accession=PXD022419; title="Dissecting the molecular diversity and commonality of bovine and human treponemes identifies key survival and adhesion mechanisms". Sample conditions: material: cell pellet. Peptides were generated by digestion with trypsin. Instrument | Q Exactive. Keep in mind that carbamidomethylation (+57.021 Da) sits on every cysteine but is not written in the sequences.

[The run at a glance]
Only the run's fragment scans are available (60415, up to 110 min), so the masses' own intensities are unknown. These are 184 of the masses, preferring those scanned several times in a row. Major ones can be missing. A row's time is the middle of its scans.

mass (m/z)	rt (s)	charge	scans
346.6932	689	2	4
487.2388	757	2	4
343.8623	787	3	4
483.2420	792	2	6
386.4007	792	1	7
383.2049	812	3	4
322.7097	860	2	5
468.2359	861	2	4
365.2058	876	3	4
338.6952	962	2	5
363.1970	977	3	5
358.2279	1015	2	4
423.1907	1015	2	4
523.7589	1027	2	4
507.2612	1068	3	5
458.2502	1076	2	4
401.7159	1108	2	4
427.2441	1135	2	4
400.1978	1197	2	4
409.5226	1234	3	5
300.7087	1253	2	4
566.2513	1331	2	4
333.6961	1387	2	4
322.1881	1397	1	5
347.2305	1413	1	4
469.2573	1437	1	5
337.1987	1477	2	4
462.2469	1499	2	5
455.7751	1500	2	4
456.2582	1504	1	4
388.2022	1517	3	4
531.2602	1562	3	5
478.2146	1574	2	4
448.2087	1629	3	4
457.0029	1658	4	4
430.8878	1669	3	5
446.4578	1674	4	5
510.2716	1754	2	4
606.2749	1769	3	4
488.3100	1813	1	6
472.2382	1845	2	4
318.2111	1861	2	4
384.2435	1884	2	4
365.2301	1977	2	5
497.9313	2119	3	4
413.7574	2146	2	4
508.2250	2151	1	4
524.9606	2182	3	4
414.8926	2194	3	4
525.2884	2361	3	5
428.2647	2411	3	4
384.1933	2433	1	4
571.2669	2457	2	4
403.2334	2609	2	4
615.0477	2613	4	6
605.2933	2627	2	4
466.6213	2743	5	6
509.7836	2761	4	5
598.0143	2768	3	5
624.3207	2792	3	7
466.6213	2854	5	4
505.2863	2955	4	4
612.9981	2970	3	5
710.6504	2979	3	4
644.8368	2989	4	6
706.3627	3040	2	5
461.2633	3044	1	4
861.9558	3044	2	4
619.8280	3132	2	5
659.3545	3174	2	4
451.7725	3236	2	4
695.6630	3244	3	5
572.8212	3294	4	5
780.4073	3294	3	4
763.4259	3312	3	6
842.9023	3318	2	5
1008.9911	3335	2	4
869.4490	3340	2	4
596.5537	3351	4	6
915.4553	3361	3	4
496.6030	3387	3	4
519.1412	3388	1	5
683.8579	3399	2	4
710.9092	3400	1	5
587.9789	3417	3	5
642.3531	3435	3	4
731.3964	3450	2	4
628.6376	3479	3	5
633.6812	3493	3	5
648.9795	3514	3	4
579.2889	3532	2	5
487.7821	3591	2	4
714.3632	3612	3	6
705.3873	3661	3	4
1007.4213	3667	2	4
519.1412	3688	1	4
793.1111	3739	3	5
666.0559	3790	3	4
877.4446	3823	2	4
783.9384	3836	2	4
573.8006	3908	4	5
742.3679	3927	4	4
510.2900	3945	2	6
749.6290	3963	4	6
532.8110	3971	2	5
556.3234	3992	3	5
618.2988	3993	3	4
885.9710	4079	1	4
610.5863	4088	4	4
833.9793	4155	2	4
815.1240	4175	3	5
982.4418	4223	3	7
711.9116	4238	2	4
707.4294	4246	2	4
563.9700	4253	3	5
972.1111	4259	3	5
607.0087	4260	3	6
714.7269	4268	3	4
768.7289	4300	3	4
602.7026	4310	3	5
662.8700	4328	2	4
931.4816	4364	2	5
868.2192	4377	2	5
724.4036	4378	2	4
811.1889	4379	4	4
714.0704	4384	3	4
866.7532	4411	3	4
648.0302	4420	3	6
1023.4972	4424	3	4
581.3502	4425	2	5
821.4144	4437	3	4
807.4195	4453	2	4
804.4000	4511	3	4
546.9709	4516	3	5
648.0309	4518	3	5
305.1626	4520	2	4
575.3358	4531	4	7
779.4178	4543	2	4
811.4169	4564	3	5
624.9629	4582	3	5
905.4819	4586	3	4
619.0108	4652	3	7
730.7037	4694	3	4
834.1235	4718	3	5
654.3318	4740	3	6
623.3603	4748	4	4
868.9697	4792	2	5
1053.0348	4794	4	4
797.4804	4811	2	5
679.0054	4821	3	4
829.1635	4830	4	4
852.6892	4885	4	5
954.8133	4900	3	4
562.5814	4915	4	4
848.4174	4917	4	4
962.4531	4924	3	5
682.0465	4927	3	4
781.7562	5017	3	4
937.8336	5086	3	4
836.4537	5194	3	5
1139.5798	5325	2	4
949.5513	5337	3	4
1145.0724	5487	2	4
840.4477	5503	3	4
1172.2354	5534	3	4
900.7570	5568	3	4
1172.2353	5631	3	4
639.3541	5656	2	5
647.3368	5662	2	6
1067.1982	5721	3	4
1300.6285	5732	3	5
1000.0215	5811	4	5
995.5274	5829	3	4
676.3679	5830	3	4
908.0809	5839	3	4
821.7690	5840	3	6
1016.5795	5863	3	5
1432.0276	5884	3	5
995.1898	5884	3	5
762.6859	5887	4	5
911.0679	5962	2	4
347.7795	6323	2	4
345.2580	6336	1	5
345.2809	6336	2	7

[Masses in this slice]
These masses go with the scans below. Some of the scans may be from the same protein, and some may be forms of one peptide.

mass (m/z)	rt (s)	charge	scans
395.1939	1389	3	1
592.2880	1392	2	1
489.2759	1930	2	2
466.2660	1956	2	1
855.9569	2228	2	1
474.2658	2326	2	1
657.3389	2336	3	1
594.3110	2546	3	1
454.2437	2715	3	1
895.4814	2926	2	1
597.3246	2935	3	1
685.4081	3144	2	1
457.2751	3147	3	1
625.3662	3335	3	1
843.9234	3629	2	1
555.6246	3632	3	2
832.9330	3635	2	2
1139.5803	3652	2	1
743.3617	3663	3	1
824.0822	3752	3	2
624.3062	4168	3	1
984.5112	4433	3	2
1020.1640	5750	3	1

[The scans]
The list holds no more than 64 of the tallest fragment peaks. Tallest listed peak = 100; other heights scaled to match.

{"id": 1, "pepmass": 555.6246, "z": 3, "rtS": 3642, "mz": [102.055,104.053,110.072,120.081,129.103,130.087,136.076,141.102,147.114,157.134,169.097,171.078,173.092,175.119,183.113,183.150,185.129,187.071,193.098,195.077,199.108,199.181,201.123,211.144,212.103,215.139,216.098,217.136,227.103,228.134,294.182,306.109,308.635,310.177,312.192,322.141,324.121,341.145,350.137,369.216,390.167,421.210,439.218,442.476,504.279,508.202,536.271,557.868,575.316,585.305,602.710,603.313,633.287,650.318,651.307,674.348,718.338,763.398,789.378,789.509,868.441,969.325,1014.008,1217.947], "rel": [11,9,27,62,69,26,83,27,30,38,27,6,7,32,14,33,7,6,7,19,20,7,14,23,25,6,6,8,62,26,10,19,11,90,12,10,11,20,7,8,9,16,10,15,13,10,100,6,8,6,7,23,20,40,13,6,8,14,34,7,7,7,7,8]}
Assignments:
y1 +K 147.114
y2 +Y 310.177
y3 +E 439.218
y4 +P 536.271
y5 +N 650.318
y6 +L 763.398
b2 +AP 169.097
b6 603.313
b7 +A 674.348
b8 +D 789.378
y1-H2O 129.103
y1-NH3 130.087
y3-H2O 421.210
y5-NH3 633.287
b6-H2O 585.305
a2 141.102
a6 575.316
int PI-CO 183.150
int AD 187.071
int PE-CO 199.108
int PI 211.144
int NP 212.103
int IT 215.139
int PE 227.103
int LN 228.134
int PIT-H2O 294.182
int PIT 312.192
int TGY 322.141
int NPE 341.145
int YAD 350.137
int PITG 369.216
int PEY 390.167
Imm-E 102.055
Imm-Y 136.076
Match: APITGYADLLNPEYK
Estimated probability: 99%
Not ruled out: nothing close
Protein: ABC transporter, solute-binding protein (FUT82_08720, A0A0B7GSH4, Treponema phagedenis)

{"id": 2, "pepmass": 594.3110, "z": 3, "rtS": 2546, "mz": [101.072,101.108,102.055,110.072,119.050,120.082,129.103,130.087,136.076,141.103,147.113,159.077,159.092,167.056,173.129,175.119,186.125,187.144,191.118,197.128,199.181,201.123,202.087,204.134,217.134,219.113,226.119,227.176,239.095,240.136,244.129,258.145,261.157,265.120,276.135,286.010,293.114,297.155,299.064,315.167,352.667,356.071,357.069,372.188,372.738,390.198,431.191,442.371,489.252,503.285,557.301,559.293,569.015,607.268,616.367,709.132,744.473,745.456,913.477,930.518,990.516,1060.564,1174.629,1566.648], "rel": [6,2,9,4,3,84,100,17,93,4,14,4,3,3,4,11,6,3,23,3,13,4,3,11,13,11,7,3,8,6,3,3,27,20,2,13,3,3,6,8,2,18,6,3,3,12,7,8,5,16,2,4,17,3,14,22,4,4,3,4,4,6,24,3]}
Assignments:
y1 +K 147.113
y2 +G 204.134
y3 +G 261.157
y4 +E 390.198
y5 +L 503.285
y6 +I 616.367
y7 +K 744.473
y7 2+ 372.738
y9 +AD 930.518
b2 +YE 293.114
b5 +KGE 607.268
b6 2+ +P 352.667
y1-H2O 129.103
y1-NH3 130.087
y2-H2O 186.125
y3-NH3 244.129
y4-H2O 372.188
y10-NH3 1060.564
a2 265.120
int FA-CO 191.118
int IL-CO 199.181
int FA 219.113
int IL 227.176
int EK-H2O 240.136
int EK 258.145
int EKG-H2O 297.155
int EKG 315.167
int GEPF 431.191
int PFADK 559.293
Imm-K 101.108
Imm-E 102.055
Imm-F 120.082
Imm-Y 136.076
Match: YEKGEPFADKILEGGK
Estimated probability: 99%
Not ruled out: nothing close
Protein: Efflux RND transporter periplasmic adaptor subunit (FUT82_12195, A0A0B7GRZ7, Treponema phagedenis)

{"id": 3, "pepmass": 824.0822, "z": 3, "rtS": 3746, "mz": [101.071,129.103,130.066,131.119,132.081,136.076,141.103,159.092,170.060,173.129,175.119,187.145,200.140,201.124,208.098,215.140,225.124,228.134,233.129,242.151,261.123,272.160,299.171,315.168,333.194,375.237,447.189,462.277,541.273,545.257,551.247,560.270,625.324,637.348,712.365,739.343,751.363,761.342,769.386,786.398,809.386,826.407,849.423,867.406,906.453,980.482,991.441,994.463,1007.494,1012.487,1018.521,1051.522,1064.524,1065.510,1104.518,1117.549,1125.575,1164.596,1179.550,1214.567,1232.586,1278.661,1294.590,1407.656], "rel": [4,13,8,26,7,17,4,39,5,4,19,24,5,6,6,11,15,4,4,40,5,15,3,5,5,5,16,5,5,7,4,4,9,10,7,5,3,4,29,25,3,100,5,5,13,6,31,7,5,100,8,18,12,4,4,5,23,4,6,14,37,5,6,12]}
Assignments:
y1 +R 175.119
y3 +SI 375.237
y6 +SYS 712.365
y7 +G 769.386
y8 +G 826.407
y9 +W 1012.487
y10 +L 1125.575
y19 2+ 1064.524
b2 +LQ 242.151
b7 786.398
b10 +PYA 1117.549
b11 +D 1232.586
y8-NH3 809.386
b2-NH3 225.124
b11-H2O 1214.567
int SI-CO 173.129
int KA 200.140
int SI 201.124
int PY-CO 233.129
int PY 261.123
int KAD 315.168
int ADPY 447.189
int PYADL 560.270
Imm-Q 101.071
Imm-Y 136.076
Imm-W 159.092
Match: LQTEKADPYADLLWGGSYSSIR
Estimated probability: 99%
Not ruled out: nothing close
Protein: ABC transporter, solute-binding protein (FUT82_08720, A0A0B7GSH4, Treponema phagedenis)
Likely interfering peptide: TLGVNIAIQNYEWK, 2+, precursor 824.94. Ions: b2 215.140, b3 272.160, y2 333.194, y5 739.343, y6 867.406, y7 980.482, y8 1051.522

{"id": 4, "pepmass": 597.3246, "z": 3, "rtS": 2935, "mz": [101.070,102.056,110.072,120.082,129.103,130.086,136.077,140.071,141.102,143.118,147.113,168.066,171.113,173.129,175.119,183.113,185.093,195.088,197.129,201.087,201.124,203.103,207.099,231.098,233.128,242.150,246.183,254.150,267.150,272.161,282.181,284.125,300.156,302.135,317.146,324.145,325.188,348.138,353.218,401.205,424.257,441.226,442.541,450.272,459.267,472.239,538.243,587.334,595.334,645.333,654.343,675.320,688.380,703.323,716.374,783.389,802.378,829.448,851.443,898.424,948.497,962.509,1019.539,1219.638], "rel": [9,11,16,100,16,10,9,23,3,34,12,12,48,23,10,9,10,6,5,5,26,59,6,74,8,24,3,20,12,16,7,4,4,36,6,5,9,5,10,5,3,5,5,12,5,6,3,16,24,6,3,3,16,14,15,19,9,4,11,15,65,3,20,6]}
Assignments:
y1 +K 147.113
y2 +V 246.183
y3 2+ +F 197.129
y4 +G 450.272
y5 +H 587.334
y6 +T 688.380
y7 +Y 851.443
y8 +P 948.497
y9 +A 1019.539
y11 +TV 1219.638
b2 +TE 231.098
b3 +A 302.135
b4 +V 401.205
b5 +A 472.239
y1-H2O 129.103
y1-NH3 130.086
b3-H2O 284.125
b7-H2O 654.343
a2 203.103
int AV-CO 143.118
int AV 171.113
int VT-CO 173.129
int VT-H2O 183.113
int HG 195.088
int EA 201.087
int VT 201.124
int AVA 242.150
int AVT-H2O 254.150
int AVT 272.161
int EAV 300.156
int HGFV 441.226
int PYTHGF 703.323
Imm-E 102.056
Imm-H 110.072
Imm-F 120.082
Imm-Y 136.077
Match: TEAVAVTVAPYTHGFVK
Estimated probability: 99%
Not ruled out: nothing close
Protein: Efflux RND transporter periplasmic adaptor subunit (FUT82_12195, A0A0B7GRZ7, Treponema phagedenis)

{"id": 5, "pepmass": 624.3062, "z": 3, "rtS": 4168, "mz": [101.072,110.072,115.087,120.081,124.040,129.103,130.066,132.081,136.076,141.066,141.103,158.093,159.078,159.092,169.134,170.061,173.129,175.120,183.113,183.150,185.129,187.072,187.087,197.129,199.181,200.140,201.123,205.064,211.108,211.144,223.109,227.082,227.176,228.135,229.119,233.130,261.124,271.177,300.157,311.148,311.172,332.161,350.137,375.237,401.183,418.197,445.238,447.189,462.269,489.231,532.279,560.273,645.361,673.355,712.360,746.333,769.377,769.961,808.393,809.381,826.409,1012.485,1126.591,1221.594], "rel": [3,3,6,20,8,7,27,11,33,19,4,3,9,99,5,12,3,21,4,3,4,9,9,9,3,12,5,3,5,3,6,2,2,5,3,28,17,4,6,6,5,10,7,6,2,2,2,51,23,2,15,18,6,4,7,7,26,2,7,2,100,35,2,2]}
Against scan 3, the neutral mass is about 599.33 Da lighter. The peaks in common include scan 3's y1, y3, y6, y7, y8 and y9. Shifted by that mass: scan 3's b7 to 187.072 (b2 here).
Assignments:
y1 +R 175.120
y3 +SI 375.237
y4 +S 462.269
y6 +SY 712.360
y7 +G 769.377
y8 +G 826.409
y9 +W 1012.485
b2 +AD 187.072
b4 +PY 447.189
b7 +ADL 746.333
y1-NH3 158.093
y2-NH3 271.177
y4-NH3 445.238
y8-H2O 808.393
y8-NH3 809.381
a2 159.078
int SI-CO 173.129
int SI-H2O 183.113
int LL-CO 199.181
int SI 201.123
int LL 227.176
int DL 229.119
int PY-CO 233.130
int PY 261.124
int ADL 300.157
int PYA 332.161
int YAD 350.137
int PYADL 560.273
int PYADLL 673.355
Imm-Y 136.076
Imm-W 159.092
Match: ADPYADLLWGGSYSSIR
Estimated probability: 99%
Not ruled out: nothing close
Protein: ABC transporter, solute-binding protein (FUT82_08720, A0A0B7GSH4, Treponema phagedenis)

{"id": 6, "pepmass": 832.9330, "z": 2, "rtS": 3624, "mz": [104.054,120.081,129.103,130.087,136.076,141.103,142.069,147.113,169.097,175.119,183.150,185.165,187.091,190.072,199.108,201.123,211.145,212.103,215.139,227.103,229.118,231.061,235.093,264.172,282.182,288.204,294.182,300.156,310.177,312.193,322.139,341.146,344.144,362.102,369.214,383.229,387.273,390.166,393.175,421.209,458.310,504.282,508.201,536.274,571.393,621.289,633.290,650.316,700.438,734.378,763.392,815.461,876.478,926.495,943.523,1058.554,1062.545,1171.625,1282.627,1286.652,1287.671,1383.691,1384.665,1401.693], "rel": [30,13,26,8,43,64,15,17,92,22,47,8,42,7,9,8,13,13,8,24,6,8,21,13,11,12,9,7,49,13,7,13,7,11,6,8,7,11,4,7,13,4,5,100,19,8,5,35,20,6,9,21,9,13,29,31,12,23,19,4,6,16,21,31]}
Same neutral mass as scan 1, in a different charge state and at about the same time. Recurring here: that scan's b2, y1, y2, y4, y5 and y6.
Assignments:
y1 +K 147.113
y2 +Y 310.177
y4 +PE 536.274
y5 +N 650.316
y6 +L 763.392
y7 +L 876.478
y9 +AD 1062.545
y11 +GY 1282.627
y12 +T 1383.691
b2 +AP 169.097
b3 +I 282.182
b4 +T 383.229
y1-H2O 129.103
y1-NH3 130.087
y3-H2O 421.209
y5-NH3 633.290
b3-H2O 264.172
a2 141.103
int PI-CO 183.150
int PE-CO 199.108
int DL-CO 201.123
int PI 211.145
int NP 212.103
int IT 215.139
int PE 227.103
int DL 229.118
int PIT-H2O 294.182
int ADL 300.156
int PIT 312.193
int TGY 322.139
int NPE 341.146
int PITG 369.214
int PEY 390.166
int TGYA 393.175
Imm-Y 136.076
Match: APITGYADLLNPEYK
Estimated probability: 99%
Not ruled out: nothing close
Protein: ABC transporter, solute-binding protein (FUT82_08720, A0A0B7GSH4, Treponema phagedenis)

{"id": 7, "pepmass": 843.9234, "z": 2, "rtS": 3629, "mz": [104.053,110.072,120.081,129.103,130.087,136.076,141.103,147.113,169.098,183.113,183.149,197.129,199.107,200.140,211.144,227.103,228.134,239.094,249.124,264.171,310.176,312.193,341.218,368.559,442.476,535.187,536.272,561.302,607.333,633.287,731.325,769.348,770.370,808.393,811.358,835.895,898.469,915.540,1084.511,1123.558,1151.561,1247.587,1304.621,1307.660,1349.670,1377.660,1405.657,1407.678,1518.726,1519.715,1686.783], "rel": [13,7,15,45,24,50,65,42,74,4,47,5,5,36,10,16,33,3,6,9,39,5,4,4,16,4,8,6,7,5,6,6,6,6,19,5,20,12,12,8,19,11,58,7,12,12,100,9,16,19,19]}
Relative to scan 1, this peptide measures about 21.98 Da heavier. The peaks in common include scan 1's b2, y1, y2 and y4. Moved by the same mass: that scan's b8 to 811.358.
Assignments:
y1 +K 147.113
y2 +Y 310.176
y4 +PE 536.272
y9 1084.511
y10 +Y 1247.587
y11 +G 1304.621
y12 +T 1405.657
y13 +I 1518.726
y14 2+ +P 808.393
b2 +AP 169.098
b8 811.358
b11 +LLN 1151.561
b13 +PE 1377.660
y1-H2O 129.103
y1-NH3 130.087
y5-NH3 633.287
b3-H2O 264.171
a2 141.103
a13 1349.670
int PI-CO 183.149
int PE-CO 199.107
int LN-CO 200.140
int PI 211.144
int PE 227.103
int LN 228.134
int PIT 312.193
int LLN 341.218
Imm-Y 136.076
Match: APITGYADLLNPEYK with a sodium ion in place of a proton (+21.982 Da); the site is not settled
Estimated probability: 90%
Not ruled out: nothing close
Protein: ABC transporter, solute-binding protein (FUT82_08720, A0A0B7GSH4, Treponema phagedenis)

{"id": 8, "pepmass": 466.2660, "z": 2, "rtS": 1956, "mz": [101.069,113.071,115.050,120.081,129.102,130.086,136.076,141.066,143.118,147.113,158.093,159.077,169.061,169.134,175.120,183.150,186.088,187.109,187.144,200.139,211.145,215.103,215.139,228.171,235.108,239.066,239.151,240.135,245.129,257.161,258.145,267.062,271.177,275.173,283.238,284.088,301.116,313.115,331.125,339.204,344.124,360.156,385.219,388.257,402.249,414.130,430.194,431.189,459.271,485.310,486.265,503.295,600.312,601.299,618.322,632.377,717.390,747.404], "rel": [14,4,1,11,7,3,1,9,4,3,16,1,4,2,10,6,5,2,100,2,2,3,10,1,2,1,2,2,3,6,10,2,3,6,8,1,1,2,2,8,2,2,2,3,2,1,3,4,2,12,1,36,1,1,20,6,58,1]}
Assignments:
y1 +R 175.120
y3 +NI 402.249
y4 +T 503.295
y5 +D 618.322
y6 +V 717.390
b2 +TI 215.139
y1-NH3 158.093
y2-NH3 271.177
y3-NH3 385.219
y4-NH3 486.265
y5-H2O 600.312
y5-NH3 601.299
a2 187.144
int VD-CO 187.109
int VD 215.103
int DTN-H2O 313.115
int DTN 331.125
int VDTN 430.194
Match: TIVDTNIR
Estimated probability: 99%
Not ruled out: nothing close
Protein: Efflux RND transporter periplasmic adaptor subunit (FUT82_12195, A0A0B7GRZ7, Treponema phagedenis)
Likely interfering peptide: NADFPIQK, 2+, precursor 466.75. Ions: y1 147.113, b2 186.088, y2 275.173, b3 301.116, y3 388.257, y4 485.310, y5 632.377, y6 747.404

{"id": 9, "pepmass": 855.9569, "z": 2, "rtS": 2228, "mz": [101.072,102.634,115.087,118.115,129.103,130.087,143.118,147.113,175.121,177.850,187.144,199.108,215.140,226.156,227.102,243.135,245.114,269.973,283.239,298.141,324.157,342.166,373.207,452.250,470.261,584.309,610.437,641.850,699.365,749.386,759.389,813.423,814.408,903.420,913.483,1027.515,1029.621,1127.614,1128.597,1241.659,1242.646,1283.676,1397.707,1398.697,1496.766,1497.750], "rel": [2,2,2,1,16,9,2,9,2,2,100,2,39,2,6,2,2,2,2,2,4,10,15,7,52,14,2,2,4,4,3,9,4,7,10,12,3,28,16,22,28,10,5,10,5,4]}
Against scan 8, this peptide measures about 779.38 Da heavier. Recurring here: that scan's b2. Shifted by that mass: that scan's y5 to 1397.707 (y12 here), y6 to 1496.766 (y13 here).
Assignments:
y1 +K 147.113
y3 +PE 373.207
y4 +P 470.261
y5 +N 584.309
y11 2+ 641.850
y12 +D 1397.707
y12 2+ 699.365
y13 +V 1496.766
b2 +TI 215.140
b10 1127.614
b11 +N 1241.659
y1-H2O 129.103
y1-NH3 130.087
y4-H2O 452.250
a2 187.144
int PE-CO 199.108
int PE 227.102
int PPE 324.157
Match: TIVDTNIRVDNPPEK
Estimated probability: 99%
Not ruled out: nothing close
Protein: Efflux RND transporter periplasmic adaptor subunit (FUT82_12195, A0A0B7GRZ7, Treponema phagedenis)

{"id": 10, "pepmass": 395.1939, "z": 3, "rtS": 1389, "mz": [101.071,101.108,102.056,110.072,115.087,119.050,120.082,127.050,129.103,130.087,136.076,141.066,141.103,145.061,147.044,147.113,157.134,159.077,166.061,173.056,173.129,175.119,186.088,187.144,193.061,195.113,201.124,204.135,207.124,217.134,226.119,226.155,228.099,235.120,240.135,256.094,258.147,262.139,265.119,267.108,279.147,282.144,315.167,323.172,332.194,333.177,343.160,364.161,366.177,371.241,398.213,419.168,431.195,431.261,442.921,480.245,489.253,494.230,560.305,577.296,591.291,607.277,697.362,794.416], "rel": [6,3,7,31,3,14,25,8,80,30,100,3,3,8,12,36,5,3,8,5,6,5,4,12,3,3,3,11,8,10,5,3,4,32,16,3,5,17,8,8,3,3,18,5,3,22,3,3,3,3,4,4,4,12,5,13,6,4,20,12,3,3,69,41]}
Assignments:
y1 +K 147.113
y2 +D 262.139
y3 +A 333.177
y4 +F 480.245
y5 +P 577.296
b5 607.277
y1-H2O 129.103
y1-NH3 130.087
y3-H2O 315.167
a2 265.119
int GEPF 431.195
Imm-K 101.108
Imm-E 102.056
Imm-F 120.082
Imm-Y 136.076
Match: YEKGEPFADK
Estimated probability: 99%
Not ruled out: nothing close
Protein: Efflux RND transporter periplasmic adaptor subunit (FUT82_12195, A0A0B7GRZ7, Treponema phagedenis)
Likely interfering peptide: DGTIPHEVQGK, 3+, precursor 394.20. Ions: b2 173.056, y2 204.135, y3 332.194, y4 431.261, y5 560.305, y6 697.362, y7 794.416

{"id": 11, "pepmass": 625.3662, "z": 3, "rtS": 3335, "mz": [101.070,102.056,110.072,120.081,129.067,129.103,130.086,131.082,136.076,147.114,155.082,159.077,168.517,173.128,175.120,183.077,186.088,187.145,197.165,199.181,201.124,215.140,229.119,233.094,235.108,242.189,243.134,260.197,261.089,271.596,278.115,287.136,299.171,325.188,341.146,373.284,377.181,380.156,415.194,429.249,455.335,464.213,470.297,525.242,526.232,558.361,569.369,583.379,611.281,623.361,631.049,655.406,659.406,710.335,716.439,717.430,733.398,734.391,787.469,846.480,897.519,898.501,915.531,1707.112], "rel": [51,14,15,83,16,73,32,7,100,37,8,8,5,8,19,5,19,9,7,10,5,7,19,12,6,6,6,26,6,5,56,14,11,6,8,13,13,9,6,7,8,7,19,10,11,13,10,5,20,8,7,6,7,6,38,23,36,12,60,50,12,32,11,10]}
Assignments:
y1 +K 147.114
y2 +L 260.197
y3 +L 373.284
y3 2+ 187.145
y5 +GQ 558.361
y6 +T 659.406
y7 +G 716.439
y8 +A 787.469
y9 +Q 915.531
b2 +YN 278.115
b3 +V 377.181
b6 +KVE 733.398
b7 +L 846.480
y1-H2O 129.103
y1-NH3 130.086
y2-H2O 242.189
y9-H2O 897.519
y9-NH3 898.501
b2-NH3 261.089
int AG 129.067
int GT-CO 131.082
int GT 159.077
int GQ 186.088
int VE-CO 201.124
int EL-CO 215.140
int VE 229.119
int EL 243.134
int TGQ 287.136
int GQL 299.171
int KVEL 470.297
Imm-E 102.056
Imm-Y 136.076
Match: YNVKVELIQAGTGQLLK
Estimated probability: 99%
Not ruled out: nothing close
Protein: ABC transporter, solute-binding protein (FUT82_08720, A0A0B7GSH4, Treponema phagedenis)

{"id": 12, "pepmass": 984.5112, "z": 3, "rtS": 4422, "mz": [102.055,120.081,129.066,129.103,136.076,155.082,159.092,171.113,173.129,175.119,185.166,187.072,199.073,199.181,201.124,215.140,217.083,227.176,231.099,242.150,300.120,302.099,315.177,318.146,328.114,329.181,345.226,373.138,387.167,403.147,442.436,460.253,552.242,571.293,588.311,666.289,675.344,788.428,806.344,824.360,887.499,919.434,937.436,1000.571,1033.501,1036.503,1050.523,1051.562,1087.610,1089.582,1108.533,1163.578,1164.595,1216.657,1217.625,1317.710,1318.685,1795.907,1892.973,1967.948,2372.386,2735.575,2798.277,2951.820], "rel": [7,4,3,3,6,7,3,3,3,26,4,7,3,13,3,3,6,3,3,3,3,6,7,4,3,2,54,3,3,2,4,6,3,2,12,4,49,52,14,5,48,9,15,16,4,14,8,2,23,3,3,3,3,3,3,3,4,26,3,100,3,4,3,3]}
Assignments:
y1 +R 175.119
y3 +GI 345.226
y4 +D 460.253
y5 +Q 588.311
y6 +S 675.344
y7 +L 788.428
y8 +V 887.499
y10 +SL 1087.610
y11 +E 1216.657
y12 +T 1317.710
b2 +IL 227.176
b10 1050.523
b10-NH3 1033.501
a2 199.181
int AG 129.066
int PG 155.082
int VA 171.113
int SL-CO 173.129
int GE 187.072
int DT-H2O 199.073
int SL 201.124
int TI 215.140
int DT 217.083
int TE 231.099
int GED 302.099
int PGY 318.146
int LSQ 329.181
int AGED 373.138
int GEDT 403.147
int PGYSFN 666.289
Imm-E 102.055
Imm-F 120.081
Imm-Y 136.076
Match: ILPGYSFNGTIVAGEDTESLVLSQDGIR
Estimated probability: 90%
Not ruled out: nothing close
Protein: Efflux RND transporter periplasmic adaptor subunit (FUT82_12195, A0A0B7GRZ7, Treponema phagedenis)

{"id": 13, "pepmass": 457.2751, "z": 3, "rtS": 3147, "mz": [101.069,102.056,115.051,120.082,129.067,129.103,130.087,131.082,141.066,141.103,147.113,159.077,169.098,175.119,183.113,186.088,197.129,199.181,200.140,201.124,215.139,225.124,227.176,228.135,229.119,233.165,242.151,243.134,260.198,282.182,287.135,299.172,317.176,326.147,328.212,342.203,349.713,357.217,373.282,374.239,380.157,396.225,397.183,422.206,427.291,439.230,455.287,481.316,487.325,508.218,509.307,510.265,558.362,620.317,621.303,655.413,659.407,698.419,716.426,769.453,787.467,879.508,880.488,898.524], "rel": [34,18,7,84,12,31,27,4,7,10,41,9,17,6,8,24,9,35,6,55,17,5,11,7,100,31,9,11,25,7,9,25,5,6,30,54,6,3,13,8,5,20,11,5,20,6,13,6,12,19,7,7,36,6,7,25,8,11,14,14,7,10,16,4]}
Relative to scan 11, this peptide measures about 504.27 Da lighter. Recurring here: that scan's y1, y2, y3, y5, y6, y7 and y8. Shifted by that mass: scan 11's b6 to 229.119 (b2 here), b7 to 342.203 (b3 here).
Assignments:
y1 +K 147.113
y2 +L 260.198
y3 +L 373.282
y5 +GQ 558.362
y6 +T 659.407
y7 +G 716.426
y8 +A 787.467
b2 +VE 229.119
b3 +L 342.203
b4 +I 455.287
y1-H2O 129.103
y1-NH3 130.087
y7-H2O 698.419
y7-H2O 2+ 349.713
y8-H2O 769.453
a2 201.124
a4 427.291
int TGQ 287.135
int GQL 299.172
Imm-E 102.056
Match: VELIQAGTGQLLK
Estimated probability: 99%
Not ruled out: nothing close
Protein: ABC transporter, solute-binding protein (FUT82_08720, A0A0B7GSH4, Treponema phagedenis)

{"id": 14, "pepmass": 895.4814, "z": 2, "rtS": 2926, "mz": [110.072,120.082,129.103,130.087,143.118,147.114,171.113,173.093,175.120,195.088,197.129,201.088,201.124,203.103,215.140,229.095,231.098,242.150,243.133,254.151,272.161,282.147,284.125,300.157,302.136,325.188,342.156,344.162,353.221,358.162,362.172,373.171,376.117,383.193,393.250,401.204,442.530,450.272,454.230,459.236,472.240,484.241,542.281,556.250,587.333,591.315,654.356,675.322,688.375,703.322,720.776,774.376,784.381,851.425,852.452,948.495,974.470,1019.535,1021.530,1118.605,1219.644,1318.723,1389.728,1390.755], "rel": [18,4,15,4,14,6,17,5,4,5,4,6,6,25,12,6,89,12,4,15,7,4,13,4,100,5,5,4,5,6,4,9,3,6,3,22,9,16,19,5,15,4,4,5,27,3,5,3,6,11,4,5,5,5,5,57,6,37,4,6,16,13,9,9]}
Same neutral mass as scan 4, at another charge and at about the same time. Shared peaks include scan 4's b5, y1, y4, y5, y6, y8, y9 and y11.
Assignments:
y1 +K 147.114
y3 +FV 393.250
y4 +G 450.272
y5 +H 587.333
y6 +T 688.375
y8 +PY 948.495
y9 +A 1019.535
y10 +V 1118.605
y11 +T 1219.644
y12 +V 1318.723
b2 +TE 231.098
b3 +A 302.136
b4 +V 401.204
b5 +A 472.240
y1-H2O 129.103
y1-NH3 130.087
b3-H2O 284.125
b4-H2O 383.193
b5-H2O 454.230
b7-H2O 654.356
a2 203.103
int AV-CO 143.118
int AV 171.113
int EA-CO 173.093
int HG 195.088
int EA 201.088
int VT 201.124
int AVA 242.150
int AVT-H2O 254.151
int AVT 272.161
int EAV-H2O 282.147
int EAV 300.157
int HGF 342.156
int PYT-H2O 344.162
int PYT 362.172
int PYTHG 556.250
int PYTHGF 703.322
Imm-H 110.072
Imm-F 120.082
Match: TEAVAVTVAPYTHGFVK
Estimated probability: 99%
Not ruled out: nothing close
Protein: Efflux RND transporter periplasmic adaptor subunit (FUT82_12195, A0A0B7GRZ7, Treponema phagedenis)

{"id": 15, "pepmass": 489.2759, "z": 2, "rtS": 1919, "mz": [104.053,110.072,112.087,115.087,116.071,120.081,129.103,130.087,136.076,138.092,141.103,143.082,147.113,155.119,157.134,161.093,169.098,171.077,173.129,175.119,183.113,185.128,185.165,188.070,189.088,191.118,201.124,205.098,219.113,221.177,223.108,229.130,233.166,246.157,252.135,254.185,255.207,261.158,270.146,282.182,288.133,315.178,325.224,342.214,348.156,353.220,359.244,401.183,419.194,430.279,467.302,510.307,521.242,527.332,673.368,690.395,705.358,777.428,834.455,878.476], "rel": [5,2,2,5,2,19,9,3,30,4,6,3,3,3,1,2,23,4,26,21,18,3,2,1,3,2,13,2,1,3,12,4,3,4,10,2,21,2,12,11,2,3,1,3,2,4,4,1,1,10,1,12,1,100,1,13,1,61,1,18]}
Assignments:
y1 +R 175.119
y2 +A 246.157
y3 +I 359.244
y4 +A 430.279
y5 +P 527.332
y6 +Y 690.395
y7 +S 777.428
y8 +T 878.476
b2 +VT 201.124
y2-NH3 229.130
y3-NH3 342.214
y5-NH3 510.307
y6-NH3 673.368
b2-H2O 183.113
b3-H2O 270.146
a2 173.129
int PA-CO 141.103
int AI-CO 157.134
int TS-CO 161.093
int PA 169.098
int TS-H2O 171.077
int AI 185.128
int TS 189.088
int PAI 282.182
int SYP 348.156
int PAIA 353.220
int SYPA 419.194
Imm-R-NH3 112.087
Imm-Y 136.076
Match: VTSYPAIAR
Estimated probability: 99%
Not ruled out: nothing close
Protein: Efflux RND transporter periplasmic adaptor subunit (FUT82_12195, A0A0B7GRZ7, Treponema phagedenis)

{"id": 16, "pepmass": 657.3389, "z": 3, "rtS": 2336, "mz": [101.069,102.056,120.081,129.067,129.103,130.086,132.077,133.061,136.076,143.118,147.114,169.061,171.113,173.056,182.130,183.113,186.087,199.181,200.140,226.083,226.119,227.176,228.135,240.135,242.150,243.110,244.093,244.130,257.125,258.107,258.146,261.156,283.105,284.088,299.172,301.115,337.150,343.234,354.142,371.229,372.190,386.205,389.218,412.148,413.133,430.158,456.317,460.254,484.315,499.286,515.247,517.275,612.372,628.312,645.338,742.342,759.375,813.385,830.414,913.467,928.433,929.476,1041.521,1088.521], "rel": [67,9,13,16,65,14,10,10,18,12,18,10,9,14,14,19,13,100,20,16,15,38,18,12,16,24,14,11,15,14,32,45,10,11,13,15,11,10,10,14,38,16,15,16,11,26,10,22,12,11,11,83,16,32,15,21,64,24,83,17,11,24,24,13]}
Assignments:
y1 +K 147.114
y2 +N 261.156
y3 +Q 389.218
y4 +A 460.254
y5 +G 517.275
y6 +Q 645.338
y7 +N 759.375
y8 +A 830.414
y9 +V 929.476
b2 +IL 227.176
b4 +SG 371.229
b5 +L 484.315
b6 +Q 612.372
b9 +EGD 913.467
b10 +Q 1041.521
y1-H2O 129.103
y1-NH3 130.086
y2-NH3 244.130
y3-NH3 372.190
y6-NH3 628.312
y7-NH3 742.342
y8-NH3 813.385
a2 199.181
a4 343.234
a5 456.317
int GA 129.067
int GL-CO 143.118
int GL 171.113
int GD 173.056
int AN 186.087
int QV-CO 200.140
int QV 228.135
int LSG-H2O 240.135
int LQ 242.150
int NQ 243.110
int DQ 244.093
int QGA 257.125
int QE 258.107
int LSG 258.146
int GLQ 299.172
int GDQ 301.115
int SGLQ 386.205
int QEGD 430.158
Imm-E 102.056
Match: ILSGLQEGDQVANQGAQNK
Estimated probability: 99%
Not ruled out: nothing close
Protein: Efflux RND transporter periplasmic adaptor subunit (FUT82_12195, A0A0B7GRZ7, Treponema phagedenis)

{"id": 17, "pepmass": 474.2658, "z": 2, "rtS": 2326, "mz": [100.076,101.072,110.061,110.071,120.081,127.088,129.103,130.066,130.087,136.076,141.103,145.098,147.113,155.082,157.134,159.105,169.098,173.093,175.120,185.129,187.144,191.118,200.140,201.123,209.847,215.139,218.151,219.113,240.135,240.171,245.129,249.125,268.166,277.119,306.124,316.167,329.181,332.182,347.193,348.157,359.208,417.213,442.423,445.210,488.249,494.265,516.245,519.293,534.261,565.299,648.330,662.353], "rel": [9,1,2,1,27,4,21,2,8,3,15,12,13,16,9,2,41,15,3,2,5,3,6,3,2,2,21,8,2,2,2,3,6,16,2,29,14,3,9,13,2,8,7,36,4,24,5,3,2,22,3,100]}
Assignments:
y1 +K 147.113
y2 +A 218.151
y3 +E 347.193
y4 +F 494.265
y5 +A 565.299
y6 +P 662.353
b2 +AT 173.093
y1-H2O 129.103
y1-NH3 130.087
y2-H2O 200.140
y2-NH3 201.123
y3-H2O 329.181
b2-H2O 155.082
b3-H2O 268.166
a2 145.098
int PA-CO 141.103
int PA 169.098
int TI-CO 187.144
int AF-CO 191.118
int TI 215.139
int AF 219.113
int FE-CO 249.125
int FE 277.119
int PAF 316.167
int AFE 348.157
int PAFE 445.210
int PAFEA 516.245
Imm-F 120.081
Match: ATIPAFEAK
Estimated probability: 99%
Not ruled out: nothing close
Protein: ABC transporter, solute-binding protein (FUT82_08720, A0A0B7GSH4, Treponema phagedenis)

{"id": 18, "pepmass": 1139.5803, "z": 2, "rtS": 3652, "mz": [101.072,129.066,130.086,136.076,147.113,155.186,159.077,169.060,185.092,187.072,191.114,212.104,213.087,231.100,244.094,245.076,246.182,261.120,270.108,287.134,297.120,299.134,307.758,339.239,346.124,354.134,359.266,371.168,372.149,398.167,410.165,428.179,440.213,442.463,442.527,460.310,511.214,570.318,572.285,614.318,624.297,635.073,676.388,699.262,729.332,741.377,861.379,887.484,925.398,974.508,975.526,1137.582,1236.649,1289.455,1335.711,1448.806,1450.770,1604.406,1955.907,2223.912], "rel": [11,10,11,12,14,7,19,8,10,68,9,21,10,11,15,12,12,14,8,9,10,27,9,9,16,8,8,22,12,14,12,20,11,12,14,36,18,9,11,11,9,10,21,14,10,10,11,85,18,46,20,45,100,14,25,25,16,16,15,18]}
Assignments:
y1 +K 147.113
y2 +V 246.182
y3 +L 359.266
y4 +T 460.310
y6 +SE 676.388
y8 +PN 887.484
y9 +S 974.508
y10 +Y 1137.582
y11 +V 1236.649
y12 +V 1335.711
y13 +L 1448.806
b2 +GE 187.072
b3 +G 244.094
b4 +Q 372.149
y1-NH3 130.086
b2-H2O 169.060
b7-H2O 699.262
a2 159.077
int SP 185.092
int PN 212.104
int TE-H2O 213.087
int TE 231.100
int ED 245.076
int GQT 287.134
int SPN 299.134
int TED 346.124
int PNSE 428.179
Imm-Q 101.072
Imm-Y 136.076
Match: GEGQTEDILVVYSPNSETLVK
Estimated probability: 99%
Not ruled out: nothing close
Protein: ABC transporter, solute-binding protein (FUT82_08720, A0A0B7GSH4, Treponema phagedenis)

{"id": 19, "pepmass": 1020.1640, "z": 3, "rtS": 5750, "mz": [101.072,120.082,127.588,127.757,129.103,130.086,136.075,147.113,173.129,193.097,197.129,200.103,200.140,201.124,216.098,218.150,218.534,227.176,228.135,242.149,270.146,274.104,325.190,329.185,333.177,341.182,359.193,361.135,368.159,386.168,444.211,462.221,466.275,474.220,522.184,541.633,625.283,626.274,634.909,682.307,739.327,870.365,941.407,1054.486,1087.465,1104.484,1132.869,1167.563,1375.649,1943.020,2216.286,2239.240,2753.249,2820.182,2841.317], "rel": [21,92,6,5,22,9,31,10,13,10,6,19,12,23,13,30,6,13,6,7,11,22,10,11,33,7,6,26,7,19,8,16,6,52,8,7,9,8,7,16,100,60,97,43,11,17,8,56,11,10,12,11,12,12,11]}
Assignments:
y1 +K 147.113
y2 +A 218.150
y3 +D 333.177
y4 +E 462.221
y5 +Y 625.283
y6 +G 682.307
y7 +G 739.327
y8 +M 870.365
y9 +A 941.407
y10 +L 1054.486
y11 +L 1167.563
b2 +IS 201.124
b4 +SA 359.193
b5 +D 474.220
b12 1104.484
b28 2841.317
y1-H2O 129.103
y1-NH3 130.086
y2-H2O 200.140
y4-H2O 444.211
b3-H2O 270.146
b4-H2O 341.182
b12-NH3 1087.465
a2 173.129
int AQ 200.103
int TN 216.098
int IL 227.176
int NI 228.135
int QL 242.149
int SAD 274.104
int LTN 329.185
int SSAD 361.135
int PSNS 386.168
Imm-Q 101.072
Imm-F 120.082
Imm-Y 136.075
Match: ISSADPSNSSSAFAQLTNILLAMGGYEDAK
Estimated probability: 99%
Not ruled out: nothing close
Protein: ABC transporter, solute-binding protein (FUT82_08720, A0A0B7GSH4, Treponema phagedenis)

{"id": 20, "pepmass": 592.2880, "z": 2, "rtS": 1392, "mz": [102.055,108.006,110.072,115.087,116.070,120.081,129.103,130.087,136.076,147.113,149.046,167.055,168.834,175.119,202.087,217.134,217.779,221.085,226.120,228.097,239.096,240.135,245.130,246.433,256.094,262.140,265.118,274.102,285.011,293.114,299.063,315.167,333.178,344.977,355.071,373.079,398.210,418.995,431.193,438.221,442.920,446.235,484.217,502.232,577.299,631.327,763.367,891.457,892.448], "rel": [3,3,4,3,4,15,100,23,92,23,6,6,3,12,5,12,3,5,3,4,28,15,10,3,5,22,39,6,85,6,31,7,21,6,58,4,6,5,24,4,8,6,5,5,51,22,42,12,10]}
The same neutral mass as scan 10, at another charge and at about the same time. Recurring here: scan 10's y1, y2, y3 and y5.
Assignments:
y1 +K 147.113
y2 +D 262.140
y3 +A 333.178
y5 +PF 577.299
y7 +GE 763.367
y8 +K 891.457
y8 2+ 446.235
b2 +YE 293.114
y1-H2O 129.103
y1-NH3 130.087
y3-H2O 315.167
a2 265.118
int PF-CO 217.134
int PF 245.130
int GEPF 431.193
Imm-E 102.055
Imm-F 120.081
Imm-Y 136.076
Match: YEKGEPFADK
Estimated probability: 99%
Not ruled out: nothing close
Protein: Efflux RND transporter periplasmic adaptor subunit (FUT82_12195, A0A0B7GRZ7, Treponema phagedenis)

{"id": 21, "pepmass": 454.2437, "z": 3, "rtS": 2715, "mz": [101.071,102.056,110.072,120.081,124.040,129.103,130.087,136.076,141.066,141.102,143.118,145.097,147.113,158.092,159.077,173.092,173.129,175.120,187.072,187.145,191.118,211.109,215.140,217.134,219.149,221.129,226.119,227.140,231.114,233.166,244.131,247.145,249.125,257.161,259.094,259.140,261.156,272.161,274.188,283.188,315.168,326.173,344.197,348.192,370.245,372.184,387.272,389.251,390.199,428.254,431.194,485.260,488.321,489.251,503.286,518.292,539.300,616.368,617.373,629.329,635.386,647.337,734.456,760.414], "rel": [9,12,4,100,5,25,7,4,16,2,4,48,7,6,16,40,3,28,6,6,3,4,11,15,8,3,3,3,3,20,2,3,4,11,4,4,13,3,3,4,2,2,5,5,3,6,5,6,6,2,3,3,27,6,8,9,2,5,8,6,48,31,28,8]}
Relative to scan 2, this peptide measures about 420.20 Da lighter. The peaks in common include scan 2's y1, y3, y4, y5 and y6. Moved by the same mass: that scan's b5 to 187.072 (b2 here).
Assignments:
y1 +K 147.113
y3 +GG 261.156
y4 +E 390.199
y5 +L 503.286
y6 +I 616.368
y10 2+ 539.300
b2 +GE 187.072
b4 +PF 431.194
y1-H2O 129.103
y1-NH3 130.087
y3-NH3 244.131
a2 159.077
int ADK 315.168
int ADKI 428.254
Imm-E 102.056
Imm-F 120.081
Match: GEPFADKILEGGK
Estimated probability: 99%
Not ruled out: nothing close
Protein: Efflux RND transporter periplasmic adaptor subunit (FUT82_12195, A0A0B7GRZ7, Treponema phagedenis)
Likely interfering peptide: TAVFTIVR, 2+, precursor 453.78. Ions: b2 173.092, y1 175.120, b3 272.161, y2 274.188, y3 387.272, y4 488.321, y5 635.386, y6 734.456

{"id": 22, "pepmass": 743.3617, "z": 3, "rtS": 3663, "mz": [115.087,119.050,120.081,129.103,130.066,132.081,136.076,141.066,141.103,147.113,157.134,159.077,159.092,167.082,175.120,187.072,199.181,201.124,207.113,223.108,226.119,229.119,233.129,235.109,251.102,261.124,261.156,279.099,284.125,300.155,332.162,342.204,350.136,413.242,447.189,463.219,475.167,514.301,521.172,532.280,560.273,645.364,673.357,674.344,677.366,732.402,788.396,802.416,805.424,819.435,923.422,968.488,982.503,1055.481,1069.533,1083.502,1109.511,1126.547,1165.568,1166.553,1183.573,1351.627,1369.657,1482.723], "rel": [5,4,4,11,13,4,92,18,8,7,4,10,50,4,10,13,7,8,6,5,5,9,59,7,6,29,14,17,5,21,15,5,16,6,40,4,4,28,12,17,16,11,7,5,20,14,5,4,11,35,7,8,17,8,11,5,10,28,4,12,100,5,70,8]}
Relative to scan 5, this peptide measures about 357.17 Da heavier. The peaks in common include that scan's b2 and b4. Shifted by that mass: that scan's y1 to 532.280 (y4 here), y3 to 732.402 (y6 here), y4 to 819.435 (y7 here), y6 to 1069.533 (y9 here), y7 to 1126.547 (y10 here).
Assignments:
y1 +K 147.113
y2 +N 261.156
y4 +RD 532.280
y5 +I 645.364
y6 +S 732.402
y7 +S 819.435
y8 +Y 982.503
y9 +S 1069.533
y10 +G 1126.547
y11 +G 1183.573
y12 +W 1369.657
y13 +L 1482.723
b2 +AD 187.072
b3 +P 284.125
b4 +Y 447.189
y1-H2O 129.103
y7-NH3 802.416
y10-NH3 1109.511
y11-H2O 1165.568
y11-NH3 1166.553
y12-H2O 1351.627
a2 159.077
int SI 201.124
int YA-CO 207.113
int SY-CO 223.108
int DL 229.119
int PY-CO 233.129
int YA 235.109
int SY 251.102
int PY 261.124
int ADL 300.155
int PYA 332.162
int DLL 342.204
int YAD 350.136
int ADLL 413.242
int YADL 463.219
int PYADL 560.273
int PYADLL 673.357
Imm-Y 136.076
Imm-W 159.092
Match: ADPYADLLWGGSYSSIRDNK
Estimated probability: 99%
Not ruled out: nothing close
Protein: ABC transporter, solute-binding protein (FUT82_08720, A0A0B7GSH4, Treponema phagedenis)

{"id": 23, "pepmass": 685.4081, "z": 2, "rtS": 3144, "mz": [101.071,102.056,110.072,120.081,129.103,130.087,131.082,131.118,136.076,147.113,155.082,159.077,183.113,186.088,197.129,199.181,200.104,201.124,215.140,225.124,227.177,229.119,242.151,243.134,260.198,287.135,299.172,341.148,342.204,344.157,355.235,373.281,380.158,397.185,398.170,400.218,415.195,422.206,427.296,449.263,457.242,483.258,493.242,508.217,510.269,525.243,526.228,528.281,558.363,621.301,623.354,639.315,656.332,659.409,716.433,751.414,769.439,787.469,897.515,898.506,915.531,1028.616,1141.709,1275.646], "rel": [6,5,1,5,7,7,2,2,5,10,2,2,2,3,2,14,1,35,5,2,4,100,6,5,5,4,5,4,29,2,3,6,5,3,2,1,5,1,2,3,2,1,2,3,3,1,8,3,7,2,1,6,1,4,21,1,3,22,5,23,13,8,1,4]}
The same neutral mass as scan 13, at another charge and at about the same time. The peaks in common include scan 13's b3, y1, y2, y3, y5, y6, y7 and y8.
Assignments:
y1 +K 147.113
y2 +L 260.198
y3 +L 373.281
y5 +GQ 558.363
y6 +T 659.409
y7 +G 716.433
y8 +A 787.469
y9 +Q 915.531
y10 +I 1028.616
y11 +L 1141.709
b2 +VE 229.119
b3 +L 342.204
y1-H2O 129.103
y1-NH3 130.087
y9-H2O 897.515
y9-NH3 898.506
y9-H2O 2+ 449.263
a2 201.124
int GT-CO 131.082
int GT 159.077
int GQ 186.088
int LI-CO 199.181
int QA 200.104
int EL-CO 215.140
int EL-H2O 225.124
int LI 227.177
int IQ 242.151
int EL 243.134
int TGQ 287.135
int GQL 299.172
int GTGQ 344.157
int LIQ 355.235
int TGQL 400.218
Imm-Q 101.071
Imm-E 102.056
Match: VELIQAGTGQLLK
Estimated probability: 99%
Not ruled out: nothing close
Protein: ABC transporter, solute-binding protein (FUT82_08720, A0A0B7GSH4, Treponema phagedenis)

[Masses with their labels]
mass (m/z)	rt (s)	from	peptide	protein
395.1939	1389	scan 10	YEKGEPFADK	Efflux RND transporter periplasmic adaptor subunit (A0A0B7GRZ7)
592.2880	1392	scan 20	YEKGEPFADK	Efflux RND transporter periplasmic adaptor subunit (A0A0B7GRZ7)
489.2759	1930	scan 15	VTSYPAIAR	Efflux RND transporter periplasmic adaptor subunit (A0A0B7GRZ7)
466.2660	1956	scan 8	TIVDTNIR	Efflux RND transporter periplasmic adaptor subunit (A0A0B7GRZ7)
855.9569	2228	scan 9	TIVDTNIRVDNPPEK	Efflux RND transporter periplasmic adaptor subunit (A0A0B7GRZ7)
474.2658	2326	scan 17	ATIPAFEAK	ABC transporter, solute-binding protein (A0A0B7GSH4)
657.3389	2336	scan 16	ILSGLQEGDQVANQGAQNK	Efflux RND transporter periplasmic adaptor subunit (A0A0B7GRZ7)
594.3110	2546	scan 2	YEKGEPFADKILEGGK	Efflux RND transporter periplasmic adaptor subunit (A0A0B7GRZ7)
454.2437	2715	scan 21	GEPFADKILEGGK	Efflux RND transporter periplasmic adaptor subunit (A0A0B7GRZ7)
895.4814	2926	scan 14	TEAVAVTVAPYTHGFVK	Efflux RND transporter periplasmic adaptor subunit (A0A0B7GRZ7)
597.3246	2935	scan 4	TEAVAVTVAPYTHGFVK	Efflux RND transporter periplasmic adaptor subunit (A0A0B7GRZ7)
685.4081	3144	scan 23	VELIQAGTGQLLK	ABC transporter, solute-binding protein (A0A0B7GSH4)
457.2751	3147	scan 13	VELIQAGTGQLLK	ABC transporter, solute-binding protein (A0A0B7GSH4)
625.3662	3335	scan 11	YNVKVELIQAGTGQLLK	ABC transporter, solute-binding protein (A0A0B7GSH4)
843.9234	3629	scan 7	APITGYADLLNPEYK plus a sodium ion in place of a proton (+21.982 Da), site not determined	ABC transporter, solute-binding protein (A0A0B7GSH4)
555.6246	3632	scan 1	APITGYADLLNPEYK	ABC transporter, solute-binding protein (A0A0B7GSH4)
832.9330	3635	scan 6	APITGYADLLNPEYK	ABC transporter, solute-binding protein (A0A0B7GSH4)
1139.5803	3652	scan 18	GEGQTEDILVVYSPNSETLVK	ABC transporter, solute-binding protein (A0A0B7GSH4)
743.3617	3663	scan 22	ADPYADLLWGGSYSSIRDNK	ABC transporter, solute-binding protein (A0A0B7GSH4)
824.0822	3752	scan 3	LQTEKADPYADLLWGGSYSSIR	ABC transporter, solute-binding protein (A0A0B7GSH4)
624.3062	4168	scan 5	ADPYADLLWGGSYSSIR	ABC transporter, solute-binding protein (A0A0B7GSH4)
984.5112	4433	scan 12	ILPGYSFNGTIVAGEDTESLVLSQDGIR	Efflux RND transporter periplasmic adaptor subunit (A0A0B7GRZ7)
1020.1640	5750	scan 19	ISSADPSNSSSAFAQLTNILLAMGGYEDAK	ABC transporter, solute-binding protein (A0A0B7GSH4)

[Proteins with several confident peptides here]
- Scans 1, 3, 5, 6, 7, 11, 13, 17, 18, 19, 22 and 23: 9 peptides of ABC transporter, solute-binding protein (FUT82_08720, A0A0B7GSH4, Treponema phagedenis). These scans cover residues 23-69, 71-95, 139-153 and 156-185 of its 336 residues.
- Scans 2, 4, 8, 9, 10, 12, 14, 15, 16, 20 and 21: 9 peptides of Efflux RND transporter periplasmic adaptor subunit (FUT82_12195, A0A0B7GRZ7, Treponema phagedenis). These scans cover residues 219-227 and 234-328 of its 332 residues.